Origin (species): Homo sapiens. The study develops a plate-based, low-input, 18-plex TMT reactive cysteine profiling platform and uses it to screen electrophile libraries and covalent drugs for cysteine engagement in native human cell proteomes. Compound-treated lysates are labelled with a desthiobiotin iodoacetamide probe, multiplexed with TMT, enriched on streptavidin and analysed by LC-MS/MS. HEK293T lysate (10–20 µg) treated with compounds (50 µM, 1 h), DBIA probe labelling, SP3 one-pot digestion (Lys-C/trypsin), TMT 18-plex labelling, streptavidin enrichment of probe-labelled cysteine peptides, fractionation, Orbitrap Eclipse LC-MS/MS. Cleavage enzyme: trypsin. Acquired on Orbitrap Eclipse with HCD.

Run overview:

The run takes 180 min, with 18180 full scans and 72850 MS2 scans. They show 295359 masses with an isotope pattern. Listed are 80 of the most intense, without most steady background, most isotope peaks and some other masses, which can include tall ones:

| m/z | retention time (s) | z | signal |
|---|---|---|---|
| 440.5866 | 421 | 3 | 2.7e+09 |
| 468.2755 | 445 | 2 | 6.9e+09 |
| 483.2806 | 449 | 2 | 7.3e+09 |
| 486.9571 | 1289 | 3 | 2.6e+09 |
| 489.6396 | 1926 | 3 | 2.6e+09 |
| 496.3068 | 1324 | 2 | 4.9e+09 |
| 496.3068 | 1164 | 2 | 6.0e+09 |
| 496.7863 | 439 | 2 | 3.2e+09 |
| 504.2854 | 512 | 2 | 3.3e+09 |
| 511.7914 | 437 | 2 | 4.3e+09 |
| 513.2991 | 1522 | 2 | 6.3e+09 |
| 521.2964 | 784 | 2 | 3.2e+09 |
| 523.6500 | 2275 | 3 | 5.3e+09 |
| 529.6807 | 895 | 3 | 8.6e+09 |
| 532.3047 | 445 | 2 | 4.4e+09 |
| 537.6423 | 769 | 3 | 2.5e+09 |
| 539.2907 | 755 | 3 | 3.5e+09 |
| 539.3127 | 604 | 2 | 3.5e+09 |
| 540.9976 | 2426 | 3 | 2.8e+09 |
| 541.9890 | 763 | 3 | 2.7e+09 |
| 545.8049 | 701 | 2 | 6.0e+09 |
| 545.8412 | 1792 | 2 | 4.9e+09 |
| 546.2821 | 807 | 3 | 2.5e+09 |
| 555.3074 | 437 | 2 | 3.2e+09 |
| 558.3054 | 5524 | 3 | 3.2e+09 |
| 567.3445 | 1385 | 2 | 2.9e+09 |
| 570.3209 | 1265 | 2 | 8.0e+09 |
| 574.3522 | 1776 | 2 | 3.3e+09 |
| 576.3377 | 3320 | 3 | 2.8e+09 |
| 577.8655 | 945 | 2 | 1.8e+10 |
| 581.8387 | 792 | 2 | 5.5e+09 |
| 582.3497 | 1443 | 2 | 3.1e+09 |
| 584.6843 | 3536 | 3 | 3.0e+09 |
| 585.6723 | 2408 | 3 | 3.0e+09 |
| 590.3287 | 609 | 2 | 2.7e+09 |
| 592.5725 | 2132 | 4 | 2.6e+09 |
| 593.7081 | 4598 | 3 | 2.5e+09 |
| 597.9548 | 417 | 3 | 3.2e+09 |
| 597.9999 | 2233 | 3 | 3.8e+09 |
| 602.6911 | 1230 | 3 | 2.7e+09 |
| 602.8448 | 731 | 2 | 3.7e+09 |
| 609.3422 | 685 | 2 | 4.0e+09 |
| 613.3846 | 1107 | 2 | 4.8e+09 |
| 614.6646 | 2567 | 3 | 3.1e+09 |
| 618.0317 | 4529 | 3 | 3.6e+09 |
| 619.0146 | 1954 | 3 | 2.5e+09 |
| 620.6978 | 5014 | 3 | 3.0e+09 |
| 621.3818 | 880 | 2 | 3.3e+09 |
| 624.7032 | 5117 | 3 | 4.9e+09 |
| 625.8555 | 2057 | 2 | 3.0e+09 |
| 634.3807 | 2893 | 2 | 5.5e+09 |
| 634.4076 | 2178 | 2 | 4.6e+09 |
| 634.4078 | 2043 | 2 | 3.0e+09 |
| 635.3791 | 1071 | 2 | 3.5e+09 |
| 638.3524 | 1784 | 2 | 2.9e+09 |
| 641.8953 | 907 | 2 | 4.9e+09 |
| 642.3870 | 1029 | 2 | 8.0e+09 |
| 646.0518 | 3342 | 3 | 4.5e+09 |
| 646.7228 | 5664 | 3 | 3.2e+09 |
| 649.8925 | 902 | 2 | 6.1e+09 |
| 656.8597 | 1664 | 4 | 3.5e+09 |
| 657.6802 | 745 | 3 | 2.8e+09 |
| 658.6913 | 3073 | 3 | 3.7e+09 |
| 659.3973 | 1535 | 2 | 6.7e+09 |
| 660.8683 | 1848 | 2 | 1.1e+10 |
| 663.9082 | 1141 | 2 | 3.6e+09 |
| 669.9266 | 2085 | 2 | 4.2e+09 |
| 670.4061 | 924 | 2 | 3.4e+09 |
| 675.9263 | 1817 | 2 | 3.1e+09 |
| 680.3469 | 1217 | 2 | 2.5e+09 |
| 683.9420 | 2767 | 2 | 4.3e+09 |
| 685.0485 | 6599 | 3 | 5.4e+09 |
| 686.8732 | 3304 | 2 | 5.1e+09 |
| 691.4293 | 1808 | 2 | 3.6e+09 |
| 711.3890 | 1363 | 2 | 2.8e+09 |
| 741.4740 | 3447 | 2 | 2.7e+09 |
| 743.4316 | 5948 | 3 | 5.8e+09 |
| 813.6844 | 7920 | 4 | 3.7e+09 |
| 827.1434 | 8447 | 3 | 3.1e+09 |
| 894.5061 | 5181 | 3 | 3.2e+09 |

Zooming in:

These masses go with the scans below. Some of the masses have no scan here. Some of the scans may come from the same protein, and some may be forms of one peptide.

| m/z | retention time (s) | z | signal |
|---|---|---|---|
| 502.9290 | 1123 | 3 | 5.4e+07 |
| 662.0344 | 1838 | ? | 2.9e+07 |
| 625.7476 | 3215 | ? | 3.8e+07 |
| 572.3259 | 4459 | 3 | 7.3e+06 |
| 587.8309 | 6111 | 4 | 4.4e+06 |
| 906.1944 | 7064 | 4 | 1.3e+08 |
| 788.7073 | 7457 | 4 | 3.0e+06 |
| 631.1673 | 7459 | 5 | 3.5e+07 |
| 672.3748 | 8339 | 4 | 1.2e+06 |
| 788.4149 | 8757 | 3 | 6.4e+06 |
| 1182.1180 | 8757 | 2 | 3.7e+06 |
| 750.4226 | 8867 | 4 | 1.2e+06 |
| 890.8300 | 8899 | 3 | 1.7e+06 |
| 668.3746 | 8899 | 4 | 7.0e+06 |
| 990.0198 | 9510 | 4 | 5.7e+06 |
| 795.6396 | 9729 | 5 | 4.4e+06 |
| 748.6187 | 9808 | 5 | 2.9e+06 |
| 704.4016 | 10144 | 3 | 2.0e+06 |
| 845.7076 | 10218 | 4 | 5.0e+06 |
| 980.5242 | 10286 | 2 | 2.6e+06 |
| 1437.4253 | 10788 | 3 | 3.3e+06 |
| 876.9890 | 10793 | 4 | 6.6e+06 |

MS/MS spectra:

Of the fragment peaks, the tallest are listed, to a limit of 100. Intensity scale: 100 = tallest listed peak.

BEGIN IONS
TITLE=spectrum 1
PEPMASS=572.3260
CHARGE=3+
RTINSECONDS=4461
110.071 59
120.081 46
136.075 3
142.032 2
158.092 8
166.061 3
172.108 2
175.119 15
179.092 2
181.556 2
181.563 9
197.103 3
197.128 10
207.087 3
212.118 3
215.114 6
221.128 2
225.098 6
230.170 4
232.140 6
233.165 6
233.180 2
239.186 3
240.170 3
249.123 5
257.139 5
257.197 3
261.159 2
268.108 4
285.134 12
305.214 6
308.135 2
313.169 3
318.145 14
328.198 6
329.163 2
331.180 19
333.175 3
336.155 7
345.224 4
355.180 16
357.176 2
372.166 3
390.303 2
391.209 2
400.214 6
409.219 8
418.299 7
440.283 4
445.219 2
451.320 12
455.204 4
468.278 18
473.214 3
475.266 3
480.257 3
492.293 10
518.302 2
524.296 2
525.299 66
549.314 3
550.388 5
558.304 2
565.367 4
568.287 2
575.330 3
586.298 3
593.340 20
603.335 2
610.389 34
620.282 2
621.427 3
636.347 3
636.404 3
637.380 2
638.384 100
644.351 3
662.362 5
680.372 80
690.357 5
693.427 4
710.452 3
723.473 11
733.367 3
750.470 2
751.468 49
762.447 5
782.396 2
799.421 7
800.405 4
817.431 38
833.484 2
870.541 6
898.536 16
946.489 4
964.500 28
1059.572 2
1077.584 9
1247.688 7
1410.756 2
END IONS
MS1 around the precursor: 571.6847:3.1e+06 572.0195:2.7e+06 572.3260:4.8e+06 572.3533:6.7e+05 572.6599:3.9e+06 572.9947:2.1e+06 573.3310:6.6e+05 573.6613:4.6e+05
Putative peptide: [+304.2071]-YGLIFHSTFIGR - 99%
Peaks accounted for:
Imm-H: 110.071
Imm-F: 120.081
Imm-Y: 136.075
y1-NH3: 158.092
y1: 175.119
int. HS-CO: 197.103
int. HS-H2O: 207.087
y2-NH3: 215.114
int. TF-CO: 221.128
int. HS: 225.098
y2: 232.140
int. IF-CO: 233.165
int. TF: 249.123
int. FH-CO: 257.139
int. IF: 261.159
int. FH: 285.134
whole tag: 305.214
int. STF-H2O: 318.145
y3-NH3: 328.198
int. STF: 336.155
y3: 345.224
int. FHS: 372.166
y7-H2O++: 400.214
y7++: 409.219
a1: 440.283
b1: 468.278
int. FHST: 473.214
y4-NH3: 475.266
y4: 492.293
b6++: 518.302
b2: 525.299
y5-H2O: 575.330
y5: 593.340
b8-H2O++: 603.335
a3: 610.389
b3: 638.384
y6-H2O: 662.362
y6: 680.372
a4: 723.473
b4: 751.468
y7-H2O: 799.421
y7-NH3: 800.405
y7: 817.431
a5: 870.541
b5: 898.536
y8-H2O: 946.489
y8: 964.500
y9-H2O: 1059.572
y9: 1077.584
y11: 1247.688

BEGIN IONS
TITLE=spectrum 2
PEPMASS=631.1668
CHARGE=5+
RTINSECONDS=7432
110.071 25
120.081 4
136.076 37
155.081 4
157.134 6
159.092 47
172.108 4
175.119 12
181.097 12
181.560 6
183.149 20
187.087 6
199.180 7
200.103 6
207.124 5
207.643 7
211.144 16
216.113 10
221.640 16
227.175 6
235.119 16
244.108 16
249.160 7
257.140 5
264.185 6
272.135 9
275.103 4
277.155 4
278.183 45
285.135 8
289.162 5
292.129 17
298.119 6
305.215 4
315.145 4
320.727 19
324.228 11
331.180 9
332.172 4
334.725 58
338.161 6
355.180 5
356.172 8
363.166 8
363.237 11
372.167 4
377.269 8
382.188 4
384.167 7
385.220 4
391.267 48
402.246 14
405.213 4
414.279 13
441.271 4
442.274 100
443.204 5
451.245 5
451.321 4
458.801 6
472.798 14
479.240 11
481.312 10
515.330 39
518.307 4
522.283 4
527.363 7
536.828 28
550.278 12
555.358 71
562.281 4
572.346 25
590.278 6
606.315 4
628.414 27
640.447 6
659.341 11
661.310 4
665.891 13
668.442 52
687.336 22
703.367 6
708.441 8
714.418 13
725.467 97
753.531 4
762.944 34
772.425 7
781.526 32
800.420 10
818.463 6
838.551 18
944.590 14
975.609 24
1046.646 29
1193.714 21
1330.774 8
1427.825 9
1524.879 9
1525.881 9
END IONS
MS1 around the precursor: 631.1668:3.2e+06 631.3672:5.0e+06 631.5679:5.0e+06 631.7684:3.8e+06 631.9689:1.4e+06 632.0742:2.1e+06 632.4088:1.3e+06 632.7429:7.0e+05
Putative peptide: [+304.2071]-HLLLYQALGWQPPHFAHLPLLLNR - 99%
Peaks accounted for:
Imm-H: 110.071
Imm-F: 120.081
Imm-Y: 136.076
Imm-W: 159.092
int. QA-CO: 172.108
y1: 175.119
int. LP-CO: 183.149
int. LL-CO: 199.180
int. QA: 200.103
int. PH-CO: 207.124
int. LP: 211.144
int. GW-CO: 216.113
b1++: 221.640
int. LL: 227.175
int. PH: 235.119
int. GW: 244.108
int. LY-CO: 249.160
int. HF-CO: 257.140
y2-NH3: 272.135
int. LY: 277.155
b2++: 278.183
int. HF: 285.135
y2: 289.162
int. YQ: 292.129
whole tag: 305.215
int. WQ: 315.145
int. LPL: 324.228
int. PPH: 332.172
b3++: 334.725
int. HFA: 356.172
int. YQA: 363.166
y6++: 363.237
int. GWQ: 372.167
int. PHF: 382.188
y3-NH3: 385.220
b4++: 391.267
y3: 402.246
int. LYQ: 405.213
a1: 414.279
b1: 442.274
b5++: 472.798
int. PPHF: 479.240
y4: 515.330
a2: 527.363
b6++: 536.828
int. PPHFA: 550.278
b2: 555.358
b7++: 572.346
y5: 628.414
a3: 640.447
y11++: 665.891
b3: 668.442
int. PPHFAH: 687.336
int. PHFAHL: 703.367
y6-NH3: 708.441
y12++: 714.418
y6: 725.467
a4: 753.531
y13++: 762.944
b4: 781.526
y14-NH3++: 818.463
y7: 838.551
b5: 944.590
y8: 975.609
y9: 1046.646
y10: 1193.714
y11: 1330.774
y12: 1427.825
y13: 1524.879
y13 13C: 1525.881

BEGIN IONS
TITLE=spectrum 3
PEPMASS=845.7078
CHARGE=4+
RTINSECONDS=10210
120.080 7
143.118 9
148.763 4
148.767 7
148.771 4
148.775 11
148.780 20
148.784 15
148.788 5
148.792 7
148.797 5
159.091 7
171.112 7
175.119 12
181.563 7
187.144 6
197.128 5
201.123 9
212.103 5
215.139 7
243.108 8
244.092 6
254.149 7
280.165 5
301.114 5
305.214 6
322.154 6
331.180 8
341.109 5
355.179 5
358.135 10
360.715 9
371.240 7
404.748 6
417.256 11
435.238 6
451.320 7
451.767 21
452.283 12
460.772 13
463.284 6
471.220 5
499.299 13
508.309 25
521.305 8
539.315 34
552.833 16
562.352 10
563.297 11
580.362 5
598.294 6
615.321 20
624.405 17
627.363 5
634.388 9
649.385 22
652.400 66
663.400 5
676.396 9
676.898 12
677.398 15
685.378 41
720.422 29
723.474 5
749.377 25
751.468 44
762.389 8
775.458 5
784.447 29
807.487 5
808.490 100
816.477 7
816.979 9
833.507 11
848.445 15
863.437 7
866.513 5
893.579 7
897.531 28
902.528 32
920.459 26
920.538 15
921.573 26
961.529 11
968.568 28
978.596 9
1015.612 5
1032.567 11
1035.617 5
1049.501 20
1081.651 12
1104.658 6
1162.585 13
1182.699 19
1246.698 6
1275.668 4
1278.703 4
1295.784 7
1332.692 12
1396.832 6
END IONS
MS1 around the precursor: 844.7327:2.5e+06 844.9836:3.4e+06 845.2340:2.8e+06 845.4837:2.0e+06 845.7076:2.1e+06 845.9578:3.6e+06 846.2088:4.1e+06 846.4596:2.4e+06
Putative peptide: [+304.2071]-FSLVGIGGQDLNDGNQTLTLALVWQLM[+15.9949]R - 99%
Peaks accounted for:
Imm-F: 120.080
Imm-W: 159.091
y1: 175.119
int. GGQ: 243.108
int. GQD: 301.114
whole tag: 305.214
y2: 322.154
int. GGQD: 358.135
y3-CH4SO: 371.240
y3: 435.238
b1: 452.283
int. QDLN: 471.220
y4-CH4SO: 499.299
b2-H2O: 521.305
b2: 539.315
y4: 563.297
a3: 624.405
b3-H2O: 634.388
b3: 652.400
y5-CH4SO: 685.378
a4: 723.474
y5: 749.377
b4: 751.468
y6-CH4SO: 784.447
b5: 808.490
y6: 848.445
a6: 893.579
y7-CH4SO: 897.531
b6: 921.573
y7: 961.529
y8-CH4SO: 968.568
b7: 978.596
y8: 1032.567
b8: 1035.617
y9-CH4SO: 1081.651
y10-CH4SO: 1182.699
y10: 1246.698
b10: 1278.703
y11-CH4SO: 1295.784
y12-CH4SO: 1396.832

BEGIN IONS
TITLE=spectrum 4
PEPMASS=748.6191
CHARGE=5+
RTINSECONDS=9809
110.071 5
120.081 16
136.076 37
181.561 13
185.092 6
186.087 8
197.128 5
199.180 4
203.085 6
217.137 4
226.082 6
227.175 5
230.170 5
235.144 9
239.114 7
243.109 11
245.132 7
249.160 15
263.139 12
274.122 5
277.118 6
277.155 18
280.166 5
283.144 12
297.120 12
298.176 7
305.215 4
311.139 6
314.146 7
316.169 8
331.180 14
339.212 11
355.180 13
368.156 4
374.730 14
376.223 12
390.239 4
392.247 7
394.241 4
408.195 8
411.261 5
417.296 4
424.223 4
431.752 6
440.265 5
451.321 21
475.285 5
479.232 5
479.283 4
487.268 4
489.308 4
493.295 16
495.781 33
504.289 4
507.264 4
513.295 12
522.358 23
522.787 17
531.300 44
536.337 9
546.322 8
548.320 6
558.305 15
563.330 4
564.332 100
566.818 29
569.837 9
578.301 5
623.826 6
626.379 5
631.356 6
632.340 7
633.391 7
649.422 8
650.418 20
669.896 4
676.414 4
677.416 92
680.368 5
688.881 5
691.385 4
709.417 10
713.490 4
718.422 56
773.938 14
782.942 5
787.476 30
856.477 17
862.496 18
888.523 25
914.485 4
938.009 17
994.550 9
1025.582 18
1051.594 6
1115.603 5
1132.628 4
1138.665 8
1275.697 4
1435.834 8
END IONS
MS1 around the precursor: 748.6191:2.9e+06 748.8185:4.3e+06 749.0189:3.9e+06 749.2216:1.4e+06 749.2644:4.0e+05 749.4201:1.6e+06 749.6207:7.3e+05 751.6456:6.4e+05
Putative peptide: [+304.2071]-STALANQAAMLYVILYFEPSILHTHQAK[+304.2071] - 99%
Peaks accounted for:
Imm-H: 110.071
Imm-F: 120.081
Imm-Y: 136.076
int. PS: 185.092
int. AN: 186.087
int. IL-CO: 199.180
int. AM: 203.085
int. ML-CO: 217.137
int. IL: 227.175
int. YV-CO: 235.144
int. HT: 239.114
int. NQ: 243.109
int. ML: 245.132
int. LY-CO: 249.160
int. YV: 263.139
int. AAM: 274.122
int. FE: 277.118
int. LY: 277.155
int. PSI-H2O: 280.166
int. YF-CO: 283.144
int. PSI: 298.176
whole tag: 305.215
int. YF: 311.139
int. ANQ: 314.146
int. AML: 316.169
int. LYV: 376.223
int. ILY: 390.239
b1: 392.247
y4++: 394.241
int. MLY: 408.195
int. PSIL: 411.261
int. LYF: 424.223
y1: 451.321
b2-H2O: 475.285
int. AMLY: 479.232
y10+++: 479.283
int. LYVI: 489.308
b2: 493.295
y6-H2O++: 504.289
int. MLYV: 507.264
y6++: 513.295
y2: 522.358
a3: 536.337
b3-H2O: 546.322
int. PSILH: 548.320
b3: 564.332
y7++: 569.837
y8++: 626.379
y3-NH3: 633.391
a4: 649.422
y3: 650.418
y9++: 669.896
b4: 677.416
y10-H2O++: 709.417
y10++: 718.422
y11-H2O++: 773.938
y11++: 782.942
y4: 787.476
y12++: 856.477
b6: 862.496
y5: 888.523
y13++: 938.009
y14++: 994.550
y6: 1025.582
b9-NH3: 1115.603
b9: 1132.628
y7: 1138.665
y10: 1435.834

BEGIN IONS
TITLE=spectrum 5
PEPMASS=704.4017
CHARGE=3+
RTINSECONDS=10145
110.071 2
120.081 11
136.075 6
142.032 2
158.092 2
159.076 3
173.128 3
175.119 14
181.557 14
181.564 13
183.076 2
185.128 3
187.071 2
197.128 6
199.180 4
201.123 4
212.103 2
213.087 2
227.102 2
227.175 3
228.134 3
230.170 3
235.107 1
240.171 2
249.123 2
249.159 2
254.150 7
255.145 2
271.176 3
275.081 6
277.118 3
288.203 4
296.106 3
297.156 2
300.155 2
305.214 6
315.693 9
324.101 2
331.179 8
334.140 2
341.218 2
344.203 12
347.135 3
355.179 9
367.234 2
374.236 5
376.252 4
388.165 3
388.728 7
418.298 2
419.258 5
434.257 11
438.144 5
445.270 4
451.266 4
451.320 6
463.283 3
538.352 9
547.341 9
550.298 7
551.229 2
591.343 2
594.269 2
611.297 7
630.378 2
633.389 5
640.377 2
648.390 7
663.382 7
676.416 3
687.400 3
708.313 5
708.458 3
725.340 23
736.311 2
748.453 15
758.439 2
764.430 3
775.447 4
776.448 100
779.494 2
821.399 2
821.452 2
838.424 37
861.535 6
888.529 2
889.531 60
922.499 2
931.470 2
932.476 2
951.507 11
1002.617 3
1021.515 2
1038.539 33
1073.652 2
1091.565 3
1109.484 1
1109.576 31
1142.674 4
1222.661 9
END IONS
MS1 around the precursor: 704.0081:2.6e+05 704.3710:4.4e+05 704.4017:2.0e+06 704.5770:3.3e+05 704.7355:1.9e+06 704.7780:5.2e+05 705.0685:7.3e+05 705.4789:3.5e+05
Putative peptide: [+304.2071]-ELTGALIASLINC[+57.0215]YIR - 99%
Peaks accounted for:
Imm-Y: 136.075
y1-NH3: 158.092
int. TG: 159.076
int. SL-CO: 173.128
y1: 175.119
int. AL: 185.128
int. LI-CO: 199.180
int. SL: 201.123
int. LI: 227.175
int. IN: 228.134
y2-NH3: 271.176
int. NC[+57.0215]: 275.081
y2: 288.203
int. C[+57.0215]Y-CO: 296.106
whole tag: 305.214
int. C[+57.0215]Y: 324.101
int. LIN: 341.218
int. INC[+57.0215]: 388.165
b1: 434.257
int. NC[+57.0215]Y: 438.144
y3: 451.266
b2: 547.341
int. INC[+57.0215]Y: 551.229
y4-NH3: 594.269
y4: 611.297
b3-H2O: 630.378
b3: 648.390
b4-H2O: 687.400
y5-NH3: 708.313
y5: 725.340
a5: 748.453
b5-H2O: 758.439
b5: 776.448
y6-NH3: 821.399
y6: 838.424
a6: 861.535
b6: 889.531
y7: 951.507
b7: 1002.617
y8-NH3: 1021.515
y8: 1038.539
b8: 1073.652
y9-H2O: 1091.565
y9: 1109.576
b9-H2O: 1142.674
y10: 1222.661

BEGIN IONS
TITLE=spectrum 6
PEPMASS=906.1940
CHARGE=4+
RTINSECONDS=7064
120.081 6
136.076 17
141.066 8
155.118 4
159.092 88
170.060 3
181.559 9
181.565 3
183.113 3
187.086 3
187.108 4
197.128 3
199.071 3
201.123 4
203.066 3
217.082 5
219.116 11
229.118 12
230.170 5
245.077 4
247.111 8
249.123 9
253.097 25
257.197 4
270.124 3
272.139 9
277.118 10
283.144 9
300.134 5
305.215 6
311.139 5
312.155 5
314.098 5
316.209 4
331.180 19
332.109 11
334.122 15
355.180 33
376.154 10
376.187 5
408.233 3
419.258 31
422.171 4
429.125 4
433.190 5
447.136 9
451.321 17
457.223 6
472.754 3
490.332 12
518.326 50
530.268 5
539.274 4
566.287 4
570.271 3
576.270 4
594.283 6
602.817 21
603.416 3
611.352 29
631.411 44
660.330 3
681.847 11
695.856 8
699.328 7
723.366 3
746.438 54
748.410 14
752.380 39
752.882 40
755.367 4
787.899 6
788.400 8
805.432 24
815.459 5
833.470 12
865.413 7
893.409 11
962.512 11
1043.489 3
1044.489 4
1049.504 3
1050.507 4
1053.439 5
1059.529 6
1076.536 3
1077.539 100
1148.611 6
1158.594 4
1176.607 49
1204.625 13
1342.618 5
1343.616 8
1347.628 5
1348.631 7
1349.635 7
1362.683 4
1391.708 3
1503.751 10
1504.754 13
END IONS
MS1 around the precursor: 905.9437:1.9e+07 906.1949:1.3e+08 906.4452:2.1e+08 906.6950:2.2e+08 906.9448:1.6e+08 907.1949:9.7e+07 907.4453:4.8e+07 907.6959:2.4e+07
Putative peptide: [+304.2071]-LNVDSNEQGSYVVAMETFTNLGPIVDM[+15.9949]C[+57.0215]VV - 40% or [+304.2071]-LNVDSNEQGSYVVAM[+15.9949]ETFTNLGPIVDMC[+57.0215]VV - 20%
Fragments explained for the first candidate:
Imm-F: 120.081
Imm-Y: 136.076
whole tag: 305.215
a3: 603.416
b3: 631.411
b4: 746.438
b5-H2O: 815.459
b5: 833.470
b7-NH3: 1059.529
b8: 1204.625

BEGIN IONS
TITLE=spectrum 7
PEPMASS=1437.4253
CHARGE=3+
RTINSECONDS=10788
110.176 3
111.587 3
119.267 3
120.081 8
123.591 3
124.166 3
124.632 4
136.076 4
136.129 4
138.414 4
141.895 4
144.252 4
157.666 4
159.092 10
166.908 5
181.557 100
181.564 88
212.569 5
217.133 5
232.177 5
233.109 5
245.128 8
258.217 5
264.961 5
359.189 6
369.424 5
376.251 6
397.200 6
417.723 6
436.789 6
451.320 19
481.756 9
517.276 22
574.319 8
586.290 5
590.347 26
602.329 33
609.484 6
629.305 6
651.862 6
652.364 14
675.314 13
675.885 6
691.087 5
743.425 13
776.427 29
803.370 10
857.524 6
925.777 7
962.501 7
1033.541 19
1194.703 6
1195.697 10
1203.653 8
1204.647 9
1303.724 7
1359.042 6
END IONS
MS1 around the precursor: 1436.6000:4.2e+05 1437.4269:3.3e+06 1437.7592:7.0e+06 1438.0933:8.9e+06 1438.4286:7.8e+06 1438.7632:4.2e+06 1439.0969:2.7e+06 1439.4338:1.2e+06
Putative peptide: [+304.2071]-AVDWWALGVLIYEMAAGYPPFFADQPIQIYEK[+304.2071] - 90%
Peaks accounted for:
Imm-F: 120.081
Imm-Y: 136.076
Imm-W: 159.092
b1: 376.251
y1: 451.320
b3: 590.347
int. PPFFAD: 675.314
y3: 743.425
b4: 776.427
b5: 962.501
b6: 1033.541
y7: 1194.703
b8: 1203.653
b8 13C: 1204.647

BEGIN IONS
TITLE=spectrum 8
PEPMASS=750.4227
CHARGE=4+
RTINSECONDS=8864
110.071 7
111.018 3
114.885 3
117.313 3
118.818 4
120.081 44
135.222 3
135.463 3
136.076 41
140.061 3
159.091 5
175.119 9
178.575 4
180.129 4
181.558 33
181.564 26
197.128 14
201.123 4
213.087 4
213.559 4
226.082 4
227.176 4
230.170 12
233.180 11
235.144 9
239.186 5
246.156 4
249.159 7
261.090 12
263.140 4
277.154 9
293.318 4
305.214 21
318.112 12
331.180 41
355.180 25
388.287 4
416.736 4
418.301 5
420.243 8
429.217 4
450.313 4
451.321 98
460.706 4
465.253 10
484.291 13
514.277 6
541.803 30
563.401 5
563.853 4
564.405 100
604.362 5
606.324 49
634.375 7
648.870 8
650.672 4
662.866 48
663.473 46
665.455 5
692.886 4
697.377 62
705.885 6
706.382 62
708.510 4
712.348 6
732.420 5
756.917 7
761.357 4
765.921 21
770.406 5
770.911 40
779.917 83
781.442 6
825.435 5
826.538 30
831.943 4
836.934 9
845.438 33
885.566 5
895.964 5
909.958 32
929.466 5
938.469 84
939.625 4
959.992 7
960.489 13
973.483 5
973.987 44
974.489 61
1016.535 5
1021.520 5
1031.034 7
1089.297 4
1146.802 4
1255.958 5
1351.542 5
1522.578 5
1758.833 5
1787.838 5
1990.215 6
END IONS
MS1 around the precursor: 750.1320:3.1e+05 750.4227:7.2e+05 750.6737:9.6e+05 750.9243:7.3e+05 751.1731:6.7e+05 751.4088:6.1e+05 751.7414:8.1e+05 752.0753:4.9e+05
Putative peptide: [+304.2071]-DK[+304.2071]DDELSFMEGAIIYVIK[+304.2071] - 99%
Peaks accounted for:
Imm-F: 120.081
Imm-Y: 136.076
int. LS: 201.123
int. II: 227.176
int. YV-CO: 235.144
int. IY-CO: 249.159
int. ME: 261.090
int. YV: 263.140
int. IY: 277.154
whole tag: 305.214
int. MEG: 318.112
b1: 420.243
y1: 451.321
b3++: 484.291
b4++: 541.803
y2: 564.405
b5++: 606.324
b6++: 662.866
y3: 663.473
b7-H2O++: 697.377
b7++: 706.382
b8-H2O++: 770.911
b8++: 779.917
y4: 826.538
b9++: 845.438
b10++: 909.958
b11-H2O++: 929.466
b11++: 938.469
y5: 939.625
b12++: 973.987
b12++ 13C: 974.489
b13-H2O++: 1021.520

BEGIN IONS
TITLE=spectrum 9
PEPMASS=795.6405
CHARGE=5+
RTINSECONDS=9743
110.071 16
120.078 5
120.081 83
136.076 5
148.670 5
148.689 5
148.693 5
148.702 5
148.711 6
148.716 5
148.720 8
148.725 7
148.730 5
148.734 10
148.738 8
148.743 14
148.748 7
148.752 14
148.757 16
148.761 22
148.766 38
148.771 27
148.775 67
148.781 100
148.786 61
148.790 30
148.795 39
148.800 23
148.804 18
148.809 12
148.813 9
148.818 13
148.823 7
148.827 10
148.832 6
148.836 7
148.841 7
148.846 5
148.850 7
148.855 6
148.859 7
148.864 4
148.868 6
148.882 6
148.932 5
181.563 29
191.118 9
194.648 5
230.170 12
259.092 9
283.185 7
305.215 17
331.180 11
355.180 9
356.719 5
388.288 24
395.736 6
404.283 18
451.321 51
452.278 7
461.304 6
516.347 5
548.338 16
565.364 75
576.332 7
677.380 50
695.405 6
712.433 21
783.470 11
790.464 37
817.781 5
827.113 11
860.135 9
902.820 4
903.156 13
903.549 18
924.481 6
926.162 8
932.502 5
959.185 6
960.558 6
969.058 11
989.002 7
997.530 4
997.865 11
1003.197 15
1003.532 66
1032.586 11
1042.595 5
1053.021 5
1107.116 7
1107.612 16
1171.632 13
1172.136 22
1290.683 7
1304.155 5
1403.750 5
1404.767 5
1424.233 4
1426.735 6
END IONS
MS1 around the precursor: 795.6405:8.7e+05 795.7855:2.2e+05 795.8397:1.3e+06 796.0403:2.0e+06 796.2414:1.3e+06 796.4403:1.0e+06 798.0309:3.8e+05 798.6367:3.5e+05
Putative peptide: [+304.2071]-VGTDLLEEEITK[+304.2071]FEEHVQSVDIAAFNK[+304.2071] - 99%
Peaks accounted for:
Imm-H: 110.071
Imm-F: 120.081
y2++: 283.185
whole tag: 305.215
y3++: 356.719
b1: 404.283
y1: 451.321
b2: 461.304
y2-NH3: 548.338
y2: 565.364
b4: 677.380
y3-NH3: 695.405
y3: 712.433
y4: 783.470
b5: 790.464
b16+++: 827.113
b17+++: 860.135
b18+++: 902.820
b18+++ 13C: 903.156
b6: 903.549
b12++: 969.058
b21+++: 1003.197
b7: 1032.586
b13++: 1042.595
b14++: 1107.116
b14++ 13C: 1107.612
b15++: 1171.632
b15++ 13C: 1172.136
b9: 1290.683
b10: 1403.750

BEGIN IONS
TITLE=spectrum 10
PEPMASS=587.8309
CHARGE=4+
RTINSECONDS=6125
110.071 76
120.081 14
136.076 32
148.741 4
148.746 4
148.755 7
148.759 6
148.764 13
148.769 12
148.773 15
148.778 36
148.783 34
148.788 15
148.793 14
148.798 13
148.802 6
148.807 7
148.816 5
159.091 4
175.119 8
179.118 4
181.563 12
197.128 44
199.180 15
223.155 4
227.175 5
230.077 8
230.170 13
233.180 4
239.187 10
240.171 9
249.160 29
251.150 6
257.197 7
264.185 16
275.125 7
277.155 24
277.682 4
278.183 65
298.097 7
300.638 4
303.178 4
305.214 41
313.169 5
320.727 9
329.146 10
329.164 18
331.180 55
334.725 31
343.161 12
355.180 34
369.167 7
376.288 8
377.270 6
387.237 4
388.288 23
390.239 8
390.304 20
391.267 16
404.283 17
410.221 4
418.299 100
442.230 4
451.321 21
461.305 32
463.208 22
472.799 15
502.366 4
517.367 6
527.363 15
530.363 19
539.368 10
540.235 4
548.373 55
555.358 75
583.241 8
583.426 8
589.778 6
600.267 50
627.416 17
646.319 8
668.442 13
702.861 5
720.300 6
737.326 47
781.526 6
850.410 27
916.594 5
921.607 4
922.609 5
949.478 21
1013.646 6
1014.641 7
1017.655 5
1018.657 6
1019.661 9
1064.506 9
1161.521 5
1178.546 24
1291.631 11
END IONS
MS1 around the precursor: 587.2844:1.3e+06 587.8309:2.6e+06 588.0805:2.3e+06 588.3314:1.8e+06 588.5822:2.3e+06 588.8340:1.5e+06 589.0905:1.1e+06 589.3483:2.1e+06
Putative peptide: [+304.2071]-LHLIYLINDVLHHC[+57.0215]QR - 99%
Peaks accounted for:
Imm-H: 110.071
Imm-Y: 136.076
y1: 175.119
int. LI-CO: 199.180
int. HL-CO: 223.155
int. LI: 227.175
int. ND: 230.077
int. IY-CO: 249.160
int. HL: 251.150
int. HH: 275.125
int. IY: 277.155
b2++: 278.183
int. HC[+57.0215]: 298.097
y4++: 300.638
y2: 303.178
whole tag: 305.214
int. NDV: 329.146
b3++: 334.725
int. IND: 343.161
y5++: 369.167
int. LIY: 390.239
a1: 390.304
b4++: 391.267
b1: 418.299
int. INDV: 442.230
y3: 463.208
b5++: 472.799
a2: 527.363
b2: 555.358
y4-NH3: 583.241
y9++: 589.778
y4: 600.267
y10++: 646.319
b3: 668.442
y11++: 702.861
y5-NH3: 720.300
y5: 737.326
b4: 781.526
y6: 850.410
y7: 949.478
y8: 1064.506
y9-NH3: 1161.521
y9: 1178.546
y10: 1291.631

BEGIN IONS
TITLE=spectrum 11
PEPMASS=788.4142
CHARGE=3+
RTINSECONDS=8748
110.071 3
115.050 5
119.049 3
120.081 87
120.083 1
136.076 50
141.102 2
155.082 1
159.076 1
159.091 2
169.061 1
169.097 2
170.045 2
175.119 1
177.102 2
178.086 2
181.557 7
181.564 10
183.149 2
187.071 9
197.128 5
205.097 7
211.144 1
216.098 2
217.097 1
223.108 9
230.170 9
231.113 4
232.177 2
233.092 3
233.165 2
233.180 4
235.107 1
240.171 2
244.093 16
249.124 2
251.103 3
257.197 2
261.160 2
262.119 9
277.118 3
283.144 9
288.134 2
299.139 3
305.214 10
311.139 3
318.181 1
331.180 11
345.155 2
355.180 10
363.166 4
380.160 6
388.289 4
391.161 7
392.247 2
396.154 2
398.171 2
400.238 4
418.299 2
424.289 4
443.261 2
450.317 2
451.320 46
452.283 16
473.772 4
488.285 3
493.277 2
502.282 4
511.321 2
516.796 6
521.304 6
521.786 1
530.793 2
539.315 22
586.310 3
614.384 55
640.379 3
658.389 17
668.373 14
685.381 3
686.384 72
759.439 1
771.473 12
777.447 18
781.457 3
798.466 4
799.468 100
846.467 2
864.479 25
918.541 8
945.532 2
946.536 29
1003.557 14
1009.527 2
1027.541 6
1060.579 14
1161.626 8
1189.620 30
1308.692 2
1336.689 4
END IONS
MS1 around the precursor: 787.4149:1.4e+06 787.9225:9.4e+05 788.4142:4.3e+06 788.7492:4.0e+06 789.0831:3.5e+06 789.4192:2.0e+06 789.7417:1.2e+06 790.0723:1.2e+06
Putative peptide: [+304.2071]-FSFLFGGEFYSYYK[+304.2071] - 99%
Peaks accounted for:
int. GG: 115.050
Imm-F: 120.081
Imm-Y: 136.076
int. GE-CO: 159.076
int. GE-H2O: 169.061
int. FG-CO: 177.102
int. GE: 187.071
int. FG: 205.097
int. SF-H2O: 217.097
int. YS-CO: 223.108
int. YS-H2O: 233.092
int. FL-CO: 233.165
int. SF: 235.107
int. GGE: 244.093
int. EF-CO: 249.124
int. YS: 251.103
int. FL: 261.160
int. FGG: 262.119
int. EF: 277.118
int. FY-CO: 283.144
whole tag: 305.214
int. FY: 311.139
int. LFG: 318.181
int. FYS-H2O: 380.160
int. FGGE: 391.161
int. FYS: 398.171
a1: 424.289
y1: 451.320
b1: 452.283
a2: 511.321
b2-H2O: 521.304
b2: 539.315
y2: 614.384
a3: 658.389
b3-H2O: 668.373
b3: 686.384
y3-H2O: 759.439
a4: 771.473
y3: 777.447
b4-H2O: 781.457
b4: 799.468
y4-H2O: 846.467
y4: 864.479
a5: 918.541
b5: 946.536
b6: 1003.557
y5-H2O: 1009.527
y5: 1027.541
b7: 1060.579
a8: 1161.626
b8: 1189.620
a9: 1308.692
b9: 1336.689

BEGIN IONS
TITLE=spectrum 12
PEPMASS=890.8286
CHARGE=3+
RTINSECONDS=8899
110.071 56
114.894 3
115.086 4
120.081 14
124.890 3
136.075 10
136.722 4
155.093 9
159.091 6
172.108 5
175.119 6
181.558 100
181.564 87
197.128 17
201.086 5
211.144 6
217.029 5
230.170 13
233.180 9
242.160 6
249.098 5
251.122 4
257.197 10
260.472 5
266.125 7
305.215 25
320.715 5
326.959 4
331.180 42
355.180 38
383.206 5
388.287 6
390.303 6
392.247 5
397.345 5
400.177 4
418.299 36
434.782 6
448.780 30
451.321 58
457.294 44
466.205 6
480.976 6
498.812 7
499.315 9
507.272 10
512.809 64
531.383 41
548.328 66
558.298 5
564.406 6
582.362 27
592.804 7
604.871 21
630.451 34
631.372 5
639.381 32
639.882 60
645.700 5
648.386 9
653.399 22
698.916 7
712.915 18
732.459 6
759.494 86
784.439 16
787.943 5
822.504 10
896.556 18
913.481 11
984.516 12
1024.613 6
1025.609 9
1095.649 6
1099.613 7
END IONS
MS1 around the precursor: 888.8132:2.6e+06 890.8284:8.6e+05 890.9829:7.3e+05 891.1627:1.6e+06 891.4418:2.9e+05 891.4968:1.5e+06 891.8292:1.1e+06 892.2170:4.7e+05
Putative peptide: [+304.2071]-LLVEHQAISFMLAEMAMK[+304.2071] - 99%
Peaks accounted for:
Imm-H: 110.071
Imm-F: 120.081
int. AE: 201.086
int. HQ: 266.125
whole tag: 305.215
a1: 390.303
b1: 418.299
b5++: 448.780
y1: 451.321
int. EHQA: 466.205
b6++: 512.809
b2: 531.383
b7++: 548.328
y2: 582.362
b8++: 604.871
b3: 630.451
b9-H2O++: 639.381
b9++: 648.386
y3: 653.399
b10-H2O++: 712.915
b4: 759.494
y4: 784.439
b5: 896.556
y5: 913.481
y6: 984.516
b6: 1024.613
b7: 1095.649

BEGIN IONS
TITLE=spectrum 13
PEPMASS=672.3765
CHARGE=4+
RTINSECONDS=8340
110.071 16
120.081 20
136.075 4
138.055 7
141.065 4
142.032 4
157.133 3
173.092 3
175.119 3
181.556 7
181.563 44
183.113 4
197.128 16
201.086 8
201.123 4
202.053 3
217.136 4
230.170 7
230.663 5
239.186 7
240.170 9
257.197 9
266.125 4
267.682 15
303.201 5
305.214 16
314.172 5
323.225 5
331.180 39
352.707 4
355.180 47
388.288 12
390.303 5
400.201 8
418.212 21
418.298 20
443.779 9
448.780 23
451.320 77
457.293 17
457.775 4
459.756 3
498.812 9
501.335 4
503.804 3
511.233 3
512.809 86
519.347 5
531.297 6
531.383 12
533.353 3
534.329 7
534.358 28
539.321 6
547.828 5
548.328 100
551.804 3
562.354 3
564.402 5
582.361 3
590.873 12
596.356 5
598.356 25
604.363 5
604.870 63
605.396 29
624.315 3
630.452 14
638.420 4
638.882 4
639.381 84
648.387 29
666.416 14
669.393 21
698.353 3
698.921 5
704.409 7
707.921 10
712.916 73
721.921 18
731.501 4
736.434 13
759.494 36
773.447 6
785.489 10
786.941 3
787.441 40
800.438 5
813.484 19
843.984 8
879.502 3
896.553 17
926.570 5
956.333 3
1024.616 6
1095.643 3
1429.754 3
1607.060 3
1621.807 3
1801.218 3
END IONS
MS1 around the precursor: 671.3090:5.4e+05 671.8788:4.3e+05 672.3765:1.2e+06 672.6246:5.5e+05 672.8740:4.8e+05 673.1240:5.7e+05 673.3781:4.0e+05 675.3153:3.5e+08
Against scan 12, the neutral mass is about 16.01 Da heavier. Shared peaks include that scan's b5++, b6, b6++, b7, b7++, b8++, b9++ and y1. Shifted by that mass: scan 12's y4 to 800.438.
Putative peptide: [+304.2071]-LLVEHQAISFMLAEMAM[+15.9949]K[+304.2071] - 90%
Peaks accounted for:
Imm-H: 110.071
Imm-F: 120.081
int. AE-CO: 173.092
int. IS-H2O: 183.113
int. AE: 201.086
int. IS: 201.123
int. HQ: 266.125
whole tag: 305.214
int. LAE: 314.172
a1: 390.303
b1: 418.298
b5++: 448.780
y1: 451.320
b6-H2O++: 503.804
b6++: 512.809
b2: 531.383
y2-CH4SO: 534.358
b7-H2O++: 539.321
b7++: 548.328
b8-NH3++: 596.356
y2: 598.356
b8++: 604.870
y3-CH4SO: 605.396
b3: 630.452
b9-H2O++: 639.381
b9++: 648.387
y3: 669.393
b10-H2O++: 712.916
b10++: 721.921
a4: 731.501
y4-CH4SO: 736.434
b4: 759.494
b11++: 787.441
y4: 800.438
b12++: 843.984
b13++: 879.502
b5: 896.553
b6: 1024.616
b7: 1095.643

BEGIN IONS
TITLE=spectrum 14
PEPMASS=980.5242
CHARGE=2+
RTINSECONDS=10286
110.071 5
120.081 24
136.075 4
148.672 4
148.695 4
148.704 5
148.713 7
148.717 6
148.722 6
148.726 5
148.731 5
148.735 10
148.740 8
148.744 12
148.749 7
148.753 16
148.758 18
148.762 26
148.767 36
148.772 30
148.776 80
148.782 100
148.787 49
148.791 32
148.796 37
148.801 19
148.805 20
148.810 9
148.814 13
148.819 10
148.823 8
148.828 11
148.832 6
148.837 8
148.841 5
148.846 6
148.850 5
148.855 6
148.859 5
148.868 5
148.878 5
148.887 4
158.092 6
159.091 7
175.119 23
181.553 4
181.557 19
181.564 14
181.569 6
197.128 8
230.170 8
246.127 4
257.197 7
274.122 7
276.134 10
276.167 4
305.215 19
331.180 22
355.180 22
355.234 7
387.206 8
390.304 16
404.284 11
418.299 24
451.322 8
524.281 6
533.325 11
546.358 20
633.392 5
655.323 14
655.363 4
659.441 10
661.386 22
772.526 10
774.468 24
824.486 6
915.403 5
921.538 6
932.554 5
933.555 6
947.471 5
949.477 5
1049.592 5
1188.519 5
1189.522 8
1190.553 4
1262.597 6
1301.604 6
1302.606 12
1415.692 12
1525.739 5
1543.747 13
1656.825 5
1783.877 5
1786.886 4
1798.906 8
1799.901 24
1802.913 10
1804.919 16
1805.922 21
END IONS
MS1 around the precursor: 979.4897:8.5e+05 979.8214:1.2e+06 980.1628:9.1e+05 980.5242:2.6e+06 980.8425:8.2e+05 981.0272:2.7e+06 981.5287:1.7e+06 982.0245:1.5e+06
Putative peptide: [+304.2071]-IQLLC[+57.0215]LMEMTFTR - 90%
Peaks accounted for:
Imm-F: 120.081
y1-NH3: 158.092
y1: 175.119
y2: 276.167
whole tag: 305.215
a1: 390.304
b1: 418.299
y4: 524.281
b2: 546.358
y5: 655.323
b3: 659.441
b4: 772.526
y7: 915.403
b5: 932.554
b5 13C: 933.555
y9: 1188.519
y10: 1301.604

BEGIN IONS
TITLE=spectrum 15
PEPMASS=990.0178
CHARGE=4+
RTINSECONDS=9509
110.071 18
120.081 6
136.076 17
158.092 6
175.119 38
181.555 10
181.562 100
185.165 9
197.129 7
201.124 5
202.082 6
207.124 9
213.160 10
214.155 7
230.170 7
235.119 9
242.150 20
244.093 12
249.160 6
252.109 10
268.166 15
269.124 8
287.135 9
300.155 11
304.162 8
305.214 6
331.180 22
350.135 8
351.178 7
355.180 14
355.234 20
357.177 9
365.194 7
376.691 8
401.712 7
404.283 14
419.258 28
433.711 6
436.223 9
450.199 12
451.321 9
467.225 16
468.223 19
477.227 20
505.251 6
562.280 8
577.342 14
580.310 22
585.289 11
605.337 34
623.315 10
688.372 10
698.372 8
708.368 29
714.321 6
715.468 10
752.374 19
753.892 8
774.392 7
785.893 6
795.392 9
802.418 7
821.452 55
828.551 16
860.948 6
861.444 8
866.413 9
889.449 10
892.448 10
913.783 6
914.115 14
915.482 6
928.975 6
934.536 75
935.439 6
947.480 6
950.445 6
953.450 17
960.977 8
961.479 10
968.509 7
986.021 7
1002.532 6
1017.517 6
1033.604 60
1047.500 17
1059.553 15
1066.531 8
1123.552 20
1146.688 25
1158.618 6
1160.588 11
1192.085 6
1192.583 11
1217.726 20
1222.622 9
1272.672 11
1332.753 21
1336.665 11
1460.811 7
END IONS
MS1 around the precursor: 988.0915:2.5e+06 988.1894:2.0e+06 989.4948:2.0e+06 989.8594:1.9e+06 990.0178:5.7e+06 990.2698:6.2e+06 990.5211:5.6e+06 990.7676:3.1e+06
Putative peptide: [+304.2071]-NWM[+15.9949]NSLGVNPHVNHLYADLQDALVILQLYER as its M+1 isotope - 98%
Peaks accounted for:
Imm-H: 110.071
Imm-Y: 136.076
y1-NH3: 158.092
y1: 175.119
int. LV-CO: 185.165
int. SL: 201.124
int. NS: 202.082
int. PH-CO: 207.124
int. LV: 213.160
int. LQ-CO: 214.155
int. PH: 235.119
int. LQ: 242.150
int. QD: 244.093
int. NH: 252.109
y2-NH3: 287.135
int. ADL: 300.155
y2: 304.162
whole tag: 305.214
int. YAD: 350.135
int. HVN: 351.178
int. ILQ: 355.234
int. DLQ: 357.177
int. NHL: 365.194
b1: 419.258
y3-NH3: 450.199
y3: 467.225
a2: 577.342
y4: 580.310
int. PHVNH: 585.289
b2: 605.337
b3-CH4SO: 688.372
int. PHVNHL: 698.372
y5: 708.368
b3: 752.374
b11++: 785.893
b4-CH4SO: 802.418
y6: 821.452
b4: 866.413
b5-CH4SO: 889.449
b13++: 892.448
b21+++: 913.783
b21+++ 13C: 914.115
y7: 934.536
b5-H2O: 935.439
b5: 953.450
b14++: 960.977
b14++ 13C: 961.479
b6-CH4SO: 1002.532
b15++: 1017.517
y8: 1033.604
b7-CH4SO: 1059.553
b6: 1066.531
b7: 1123.552
y9: 1146.688
b8-CH4SO: 1158.618
b18++: 1192.085
b18++ 13C: 1192.583
y10: 1217.726
b8: 1222.622
b9-CH4SO: 1272.672
y11: 1332.753
b9: 1336.665
y12: 1460.811

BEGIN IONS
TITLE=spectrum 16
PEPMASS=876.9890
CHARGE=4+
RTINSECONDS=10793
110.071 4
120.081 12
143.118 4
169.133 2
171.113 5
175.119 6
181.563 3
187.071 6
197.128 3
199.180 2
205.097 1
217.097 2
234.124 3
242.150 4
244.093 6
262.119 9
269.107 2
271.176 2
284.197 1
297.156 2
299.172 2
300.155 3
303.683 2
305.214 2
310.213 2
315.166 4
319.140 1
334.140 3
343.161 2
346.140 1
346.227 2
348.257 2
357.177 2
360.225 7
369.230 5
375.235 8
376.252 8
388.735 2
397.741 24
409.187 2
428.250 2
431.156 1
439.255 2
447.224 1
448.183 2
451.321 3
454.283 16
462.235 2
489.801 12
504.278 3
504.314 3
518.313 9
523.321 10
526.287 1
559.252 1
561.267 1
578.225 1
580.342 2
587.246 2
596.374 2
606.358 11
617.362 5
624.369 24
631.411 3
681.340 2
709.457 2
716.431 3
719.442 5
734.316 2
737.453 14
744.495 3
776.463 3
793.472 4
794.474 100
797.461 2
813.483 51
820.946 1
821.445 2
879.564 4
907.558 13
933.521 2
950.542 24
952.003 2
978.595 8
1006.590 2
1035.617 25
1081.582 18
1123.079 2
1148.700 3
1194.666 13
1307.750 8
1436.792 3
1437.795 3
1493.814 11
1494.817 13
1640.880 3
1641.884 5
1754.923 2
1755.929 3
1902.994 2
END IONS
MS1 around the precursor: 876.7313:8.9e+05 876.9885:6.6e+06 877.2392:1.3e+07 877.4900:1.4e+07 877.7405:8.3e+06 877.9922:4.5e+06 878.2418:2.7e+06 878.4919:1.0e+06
Putative peptide: [+304.2071]-AFTLGLAGLLGEGVFNFGELLMHPVLESLR - 99%
Peaks accounted for:
Imm-H: 110.071
Imm-F: 120.081
int. LG-CO: 143.118
int. PV-CO: 169.133
int. LG: 171.113
y1: 175.119
int. GE: 187.071
int. PV: 197.128
int. FG: 205.097
int. FN-CO: 234.124
int. GLA: 242.150
int. GEG: 244.093
int. FN: 262.119
int. MH: 269.107
y2-NH3: 271.176
int. LGL: 284.197
int. GLAG: 299.172
int. LGE: 300.155
whole tag: 305.214
int. PVL: 310.213
int. NFG: 319.140
int. FGE: 334.140
int. GEGV: 343.161
a1: 348.257
int. LGEG: 357.177
y3: 375.235
b1: 376.252
int. FNF: 409.187
int. PVLE: 439.255
int. FGEL: 447.224
int. NFGE: 448.183
y4: 504.278
b2: 523.321
int. PVLES: 526.287
a3: 596.374
b3-H2O: 606.358
y5: 617.362
b3: 624.369
a4: 709.457
y6: 716.431
b4-H2O: 719.442
b4: 737.453
b5-H2O: 776.463
b5: 794.474
y7: 813.483
y14++: 820.946
y14++ 13C: 821.445
a6: 879.564
b6: 907.558
y8-NH3: 933.521
y8: 950.542
b7: 978.595
b8: 1035.617
y9: 1081.582
b9: 1148.700
y10: 1194.666
y11: 1307.750
y12: 1436.792
y12 13C: 1437.795
y13: 1493.814
y13 13C: 1494.817
y14: 1640.880
y14 13C: 1641.884
y15: 1754.923
y15 13C: 1755.929

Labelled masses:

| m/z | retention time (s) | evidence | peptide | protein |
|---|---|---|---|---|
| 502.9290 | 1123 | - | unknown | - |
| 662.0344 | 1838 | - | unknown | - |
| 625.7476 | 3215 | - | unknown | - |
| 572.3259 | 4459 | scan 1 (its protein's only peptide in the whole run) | [+304.2071]-YGLIFHSTFIGR | NOP56 (rests on one peptide) |
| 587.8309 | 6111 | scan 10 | [+304.2071]-LHLIYLINDVLHHC[+57.0215]QR | CHERP |
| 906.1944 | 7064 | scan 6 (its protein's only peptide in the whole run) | [+304.2071]-LNVDSNEQGSYVVAMETFTNLGPIVDM[+15.9949]C[+57.0215]VV (only a guess) | DDB1, if the peptide is right (rests on one peptide) |
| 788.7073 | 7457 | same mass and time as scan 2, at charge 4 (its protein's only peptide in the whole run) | [+304.2071]-HLLLYQALGWQPPHFAHLPLLLNR | EARS2 (rests on one peptide) |
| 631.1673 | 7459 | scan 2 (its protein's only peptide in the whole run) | [+304.2071]-HLLLYQALGWQPPHFAHLPLLLNR | EARS2 (rests on one peptide) |
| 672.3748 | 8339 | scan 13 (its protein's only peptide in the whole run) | [+304.2071]-LLVEHQAISFMLAEMAM[+15.9949]K[+304.2071] | ACADM (rests on one peptide) |
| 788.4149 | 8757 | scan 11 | [+304.2071]-FSFLFGGEFYSYYK[+304.2071] | CHERP |
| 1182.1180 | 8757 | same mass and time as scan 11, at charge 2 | [+304.2071]-FSFLFGGEFYSYYK[+304.2071] | CHERP |
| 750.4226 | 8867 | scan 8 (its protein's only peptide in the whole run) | [+304.2071]-DK[+304.2071]DDELSFMEGAIIYVIK[+304.2071] | ABI1 (rests on one peptide) |
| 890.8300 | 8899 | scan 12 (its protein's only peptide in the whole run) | [+304.2071]-LLVEHQAISFMLAEMAMK[+304.2071] | ACADM (rests on one peptide) |
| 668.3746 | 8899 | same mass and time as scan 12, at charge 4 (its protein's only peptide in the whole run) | [+304.2071]-LLVEHQAISFMLAEMAMK[+304.2071] | ACADM (rests on one peptide) |
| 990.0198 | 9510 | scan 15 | [+304.2071]-NWM[+15.9949]NSLGVNPHVNHLYADLQDALVILQLYER as its M+1 isotope | PLS3 |
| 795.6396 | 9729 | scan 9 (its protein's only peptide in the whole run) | [+304.2071]-VGTDLLEEEITK[+304.2071]FEEHVQSVDIAAFNK[+304.2071] | EEF1D (rests on one peptide) |
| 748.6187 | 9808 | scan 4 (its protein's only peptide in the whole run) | [+304.2071]-STALANQAAMLYVILYFEPSILHTHQAK[+304.2071] | WASHC5 (rests on one peptide) |
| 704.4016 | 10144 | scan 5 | [+304.2071]-ELTGALIASLINC[+57.0215]YIR | NUP155 |
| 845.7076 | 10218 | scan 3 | [+304.2071]-FSLVGIGGQDLNDGNQTLTLALVWQLM[+15.9949]R | PLS3 |
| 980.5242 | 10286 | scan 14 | [+304.2071]-IQLLC[+57.0215]LMEMTFTR | PSMD13 |
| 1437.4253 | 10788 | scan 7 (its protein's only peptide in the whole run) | [+304.2071]-AVDWWALGVLIYEMAAGYPPFFADQPIQIYEK[+304.2071] | PRKACA (or a close relative) (rests on one peptide) |
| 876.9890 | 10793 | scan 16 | [+304.2071]-AFTLGLAGLLGEGVFNFGELLMHPVLESLR | PSMD13 |

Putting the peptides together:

- Scans 3 and 15: 2 peptides of Plastin-3 (PLS3, P13797). These scans cover residues 405-435 and 476-503 of its 630 residues.
- Scans 10 and 11: 2 peptides of Calcium homeostasis endoplasmic reticulum protein (CHERP, Q8IWX8). These scans cover residues 44-57 and 212-227 of its 916 residues.
- Scans 14 and 16: 2 peptides of 26S proteasome non-ATPase regulatory subunit 13 (PSMD13, Q9UNM6). These scans cover residues 197-226 and 272-284 of its 376 residues.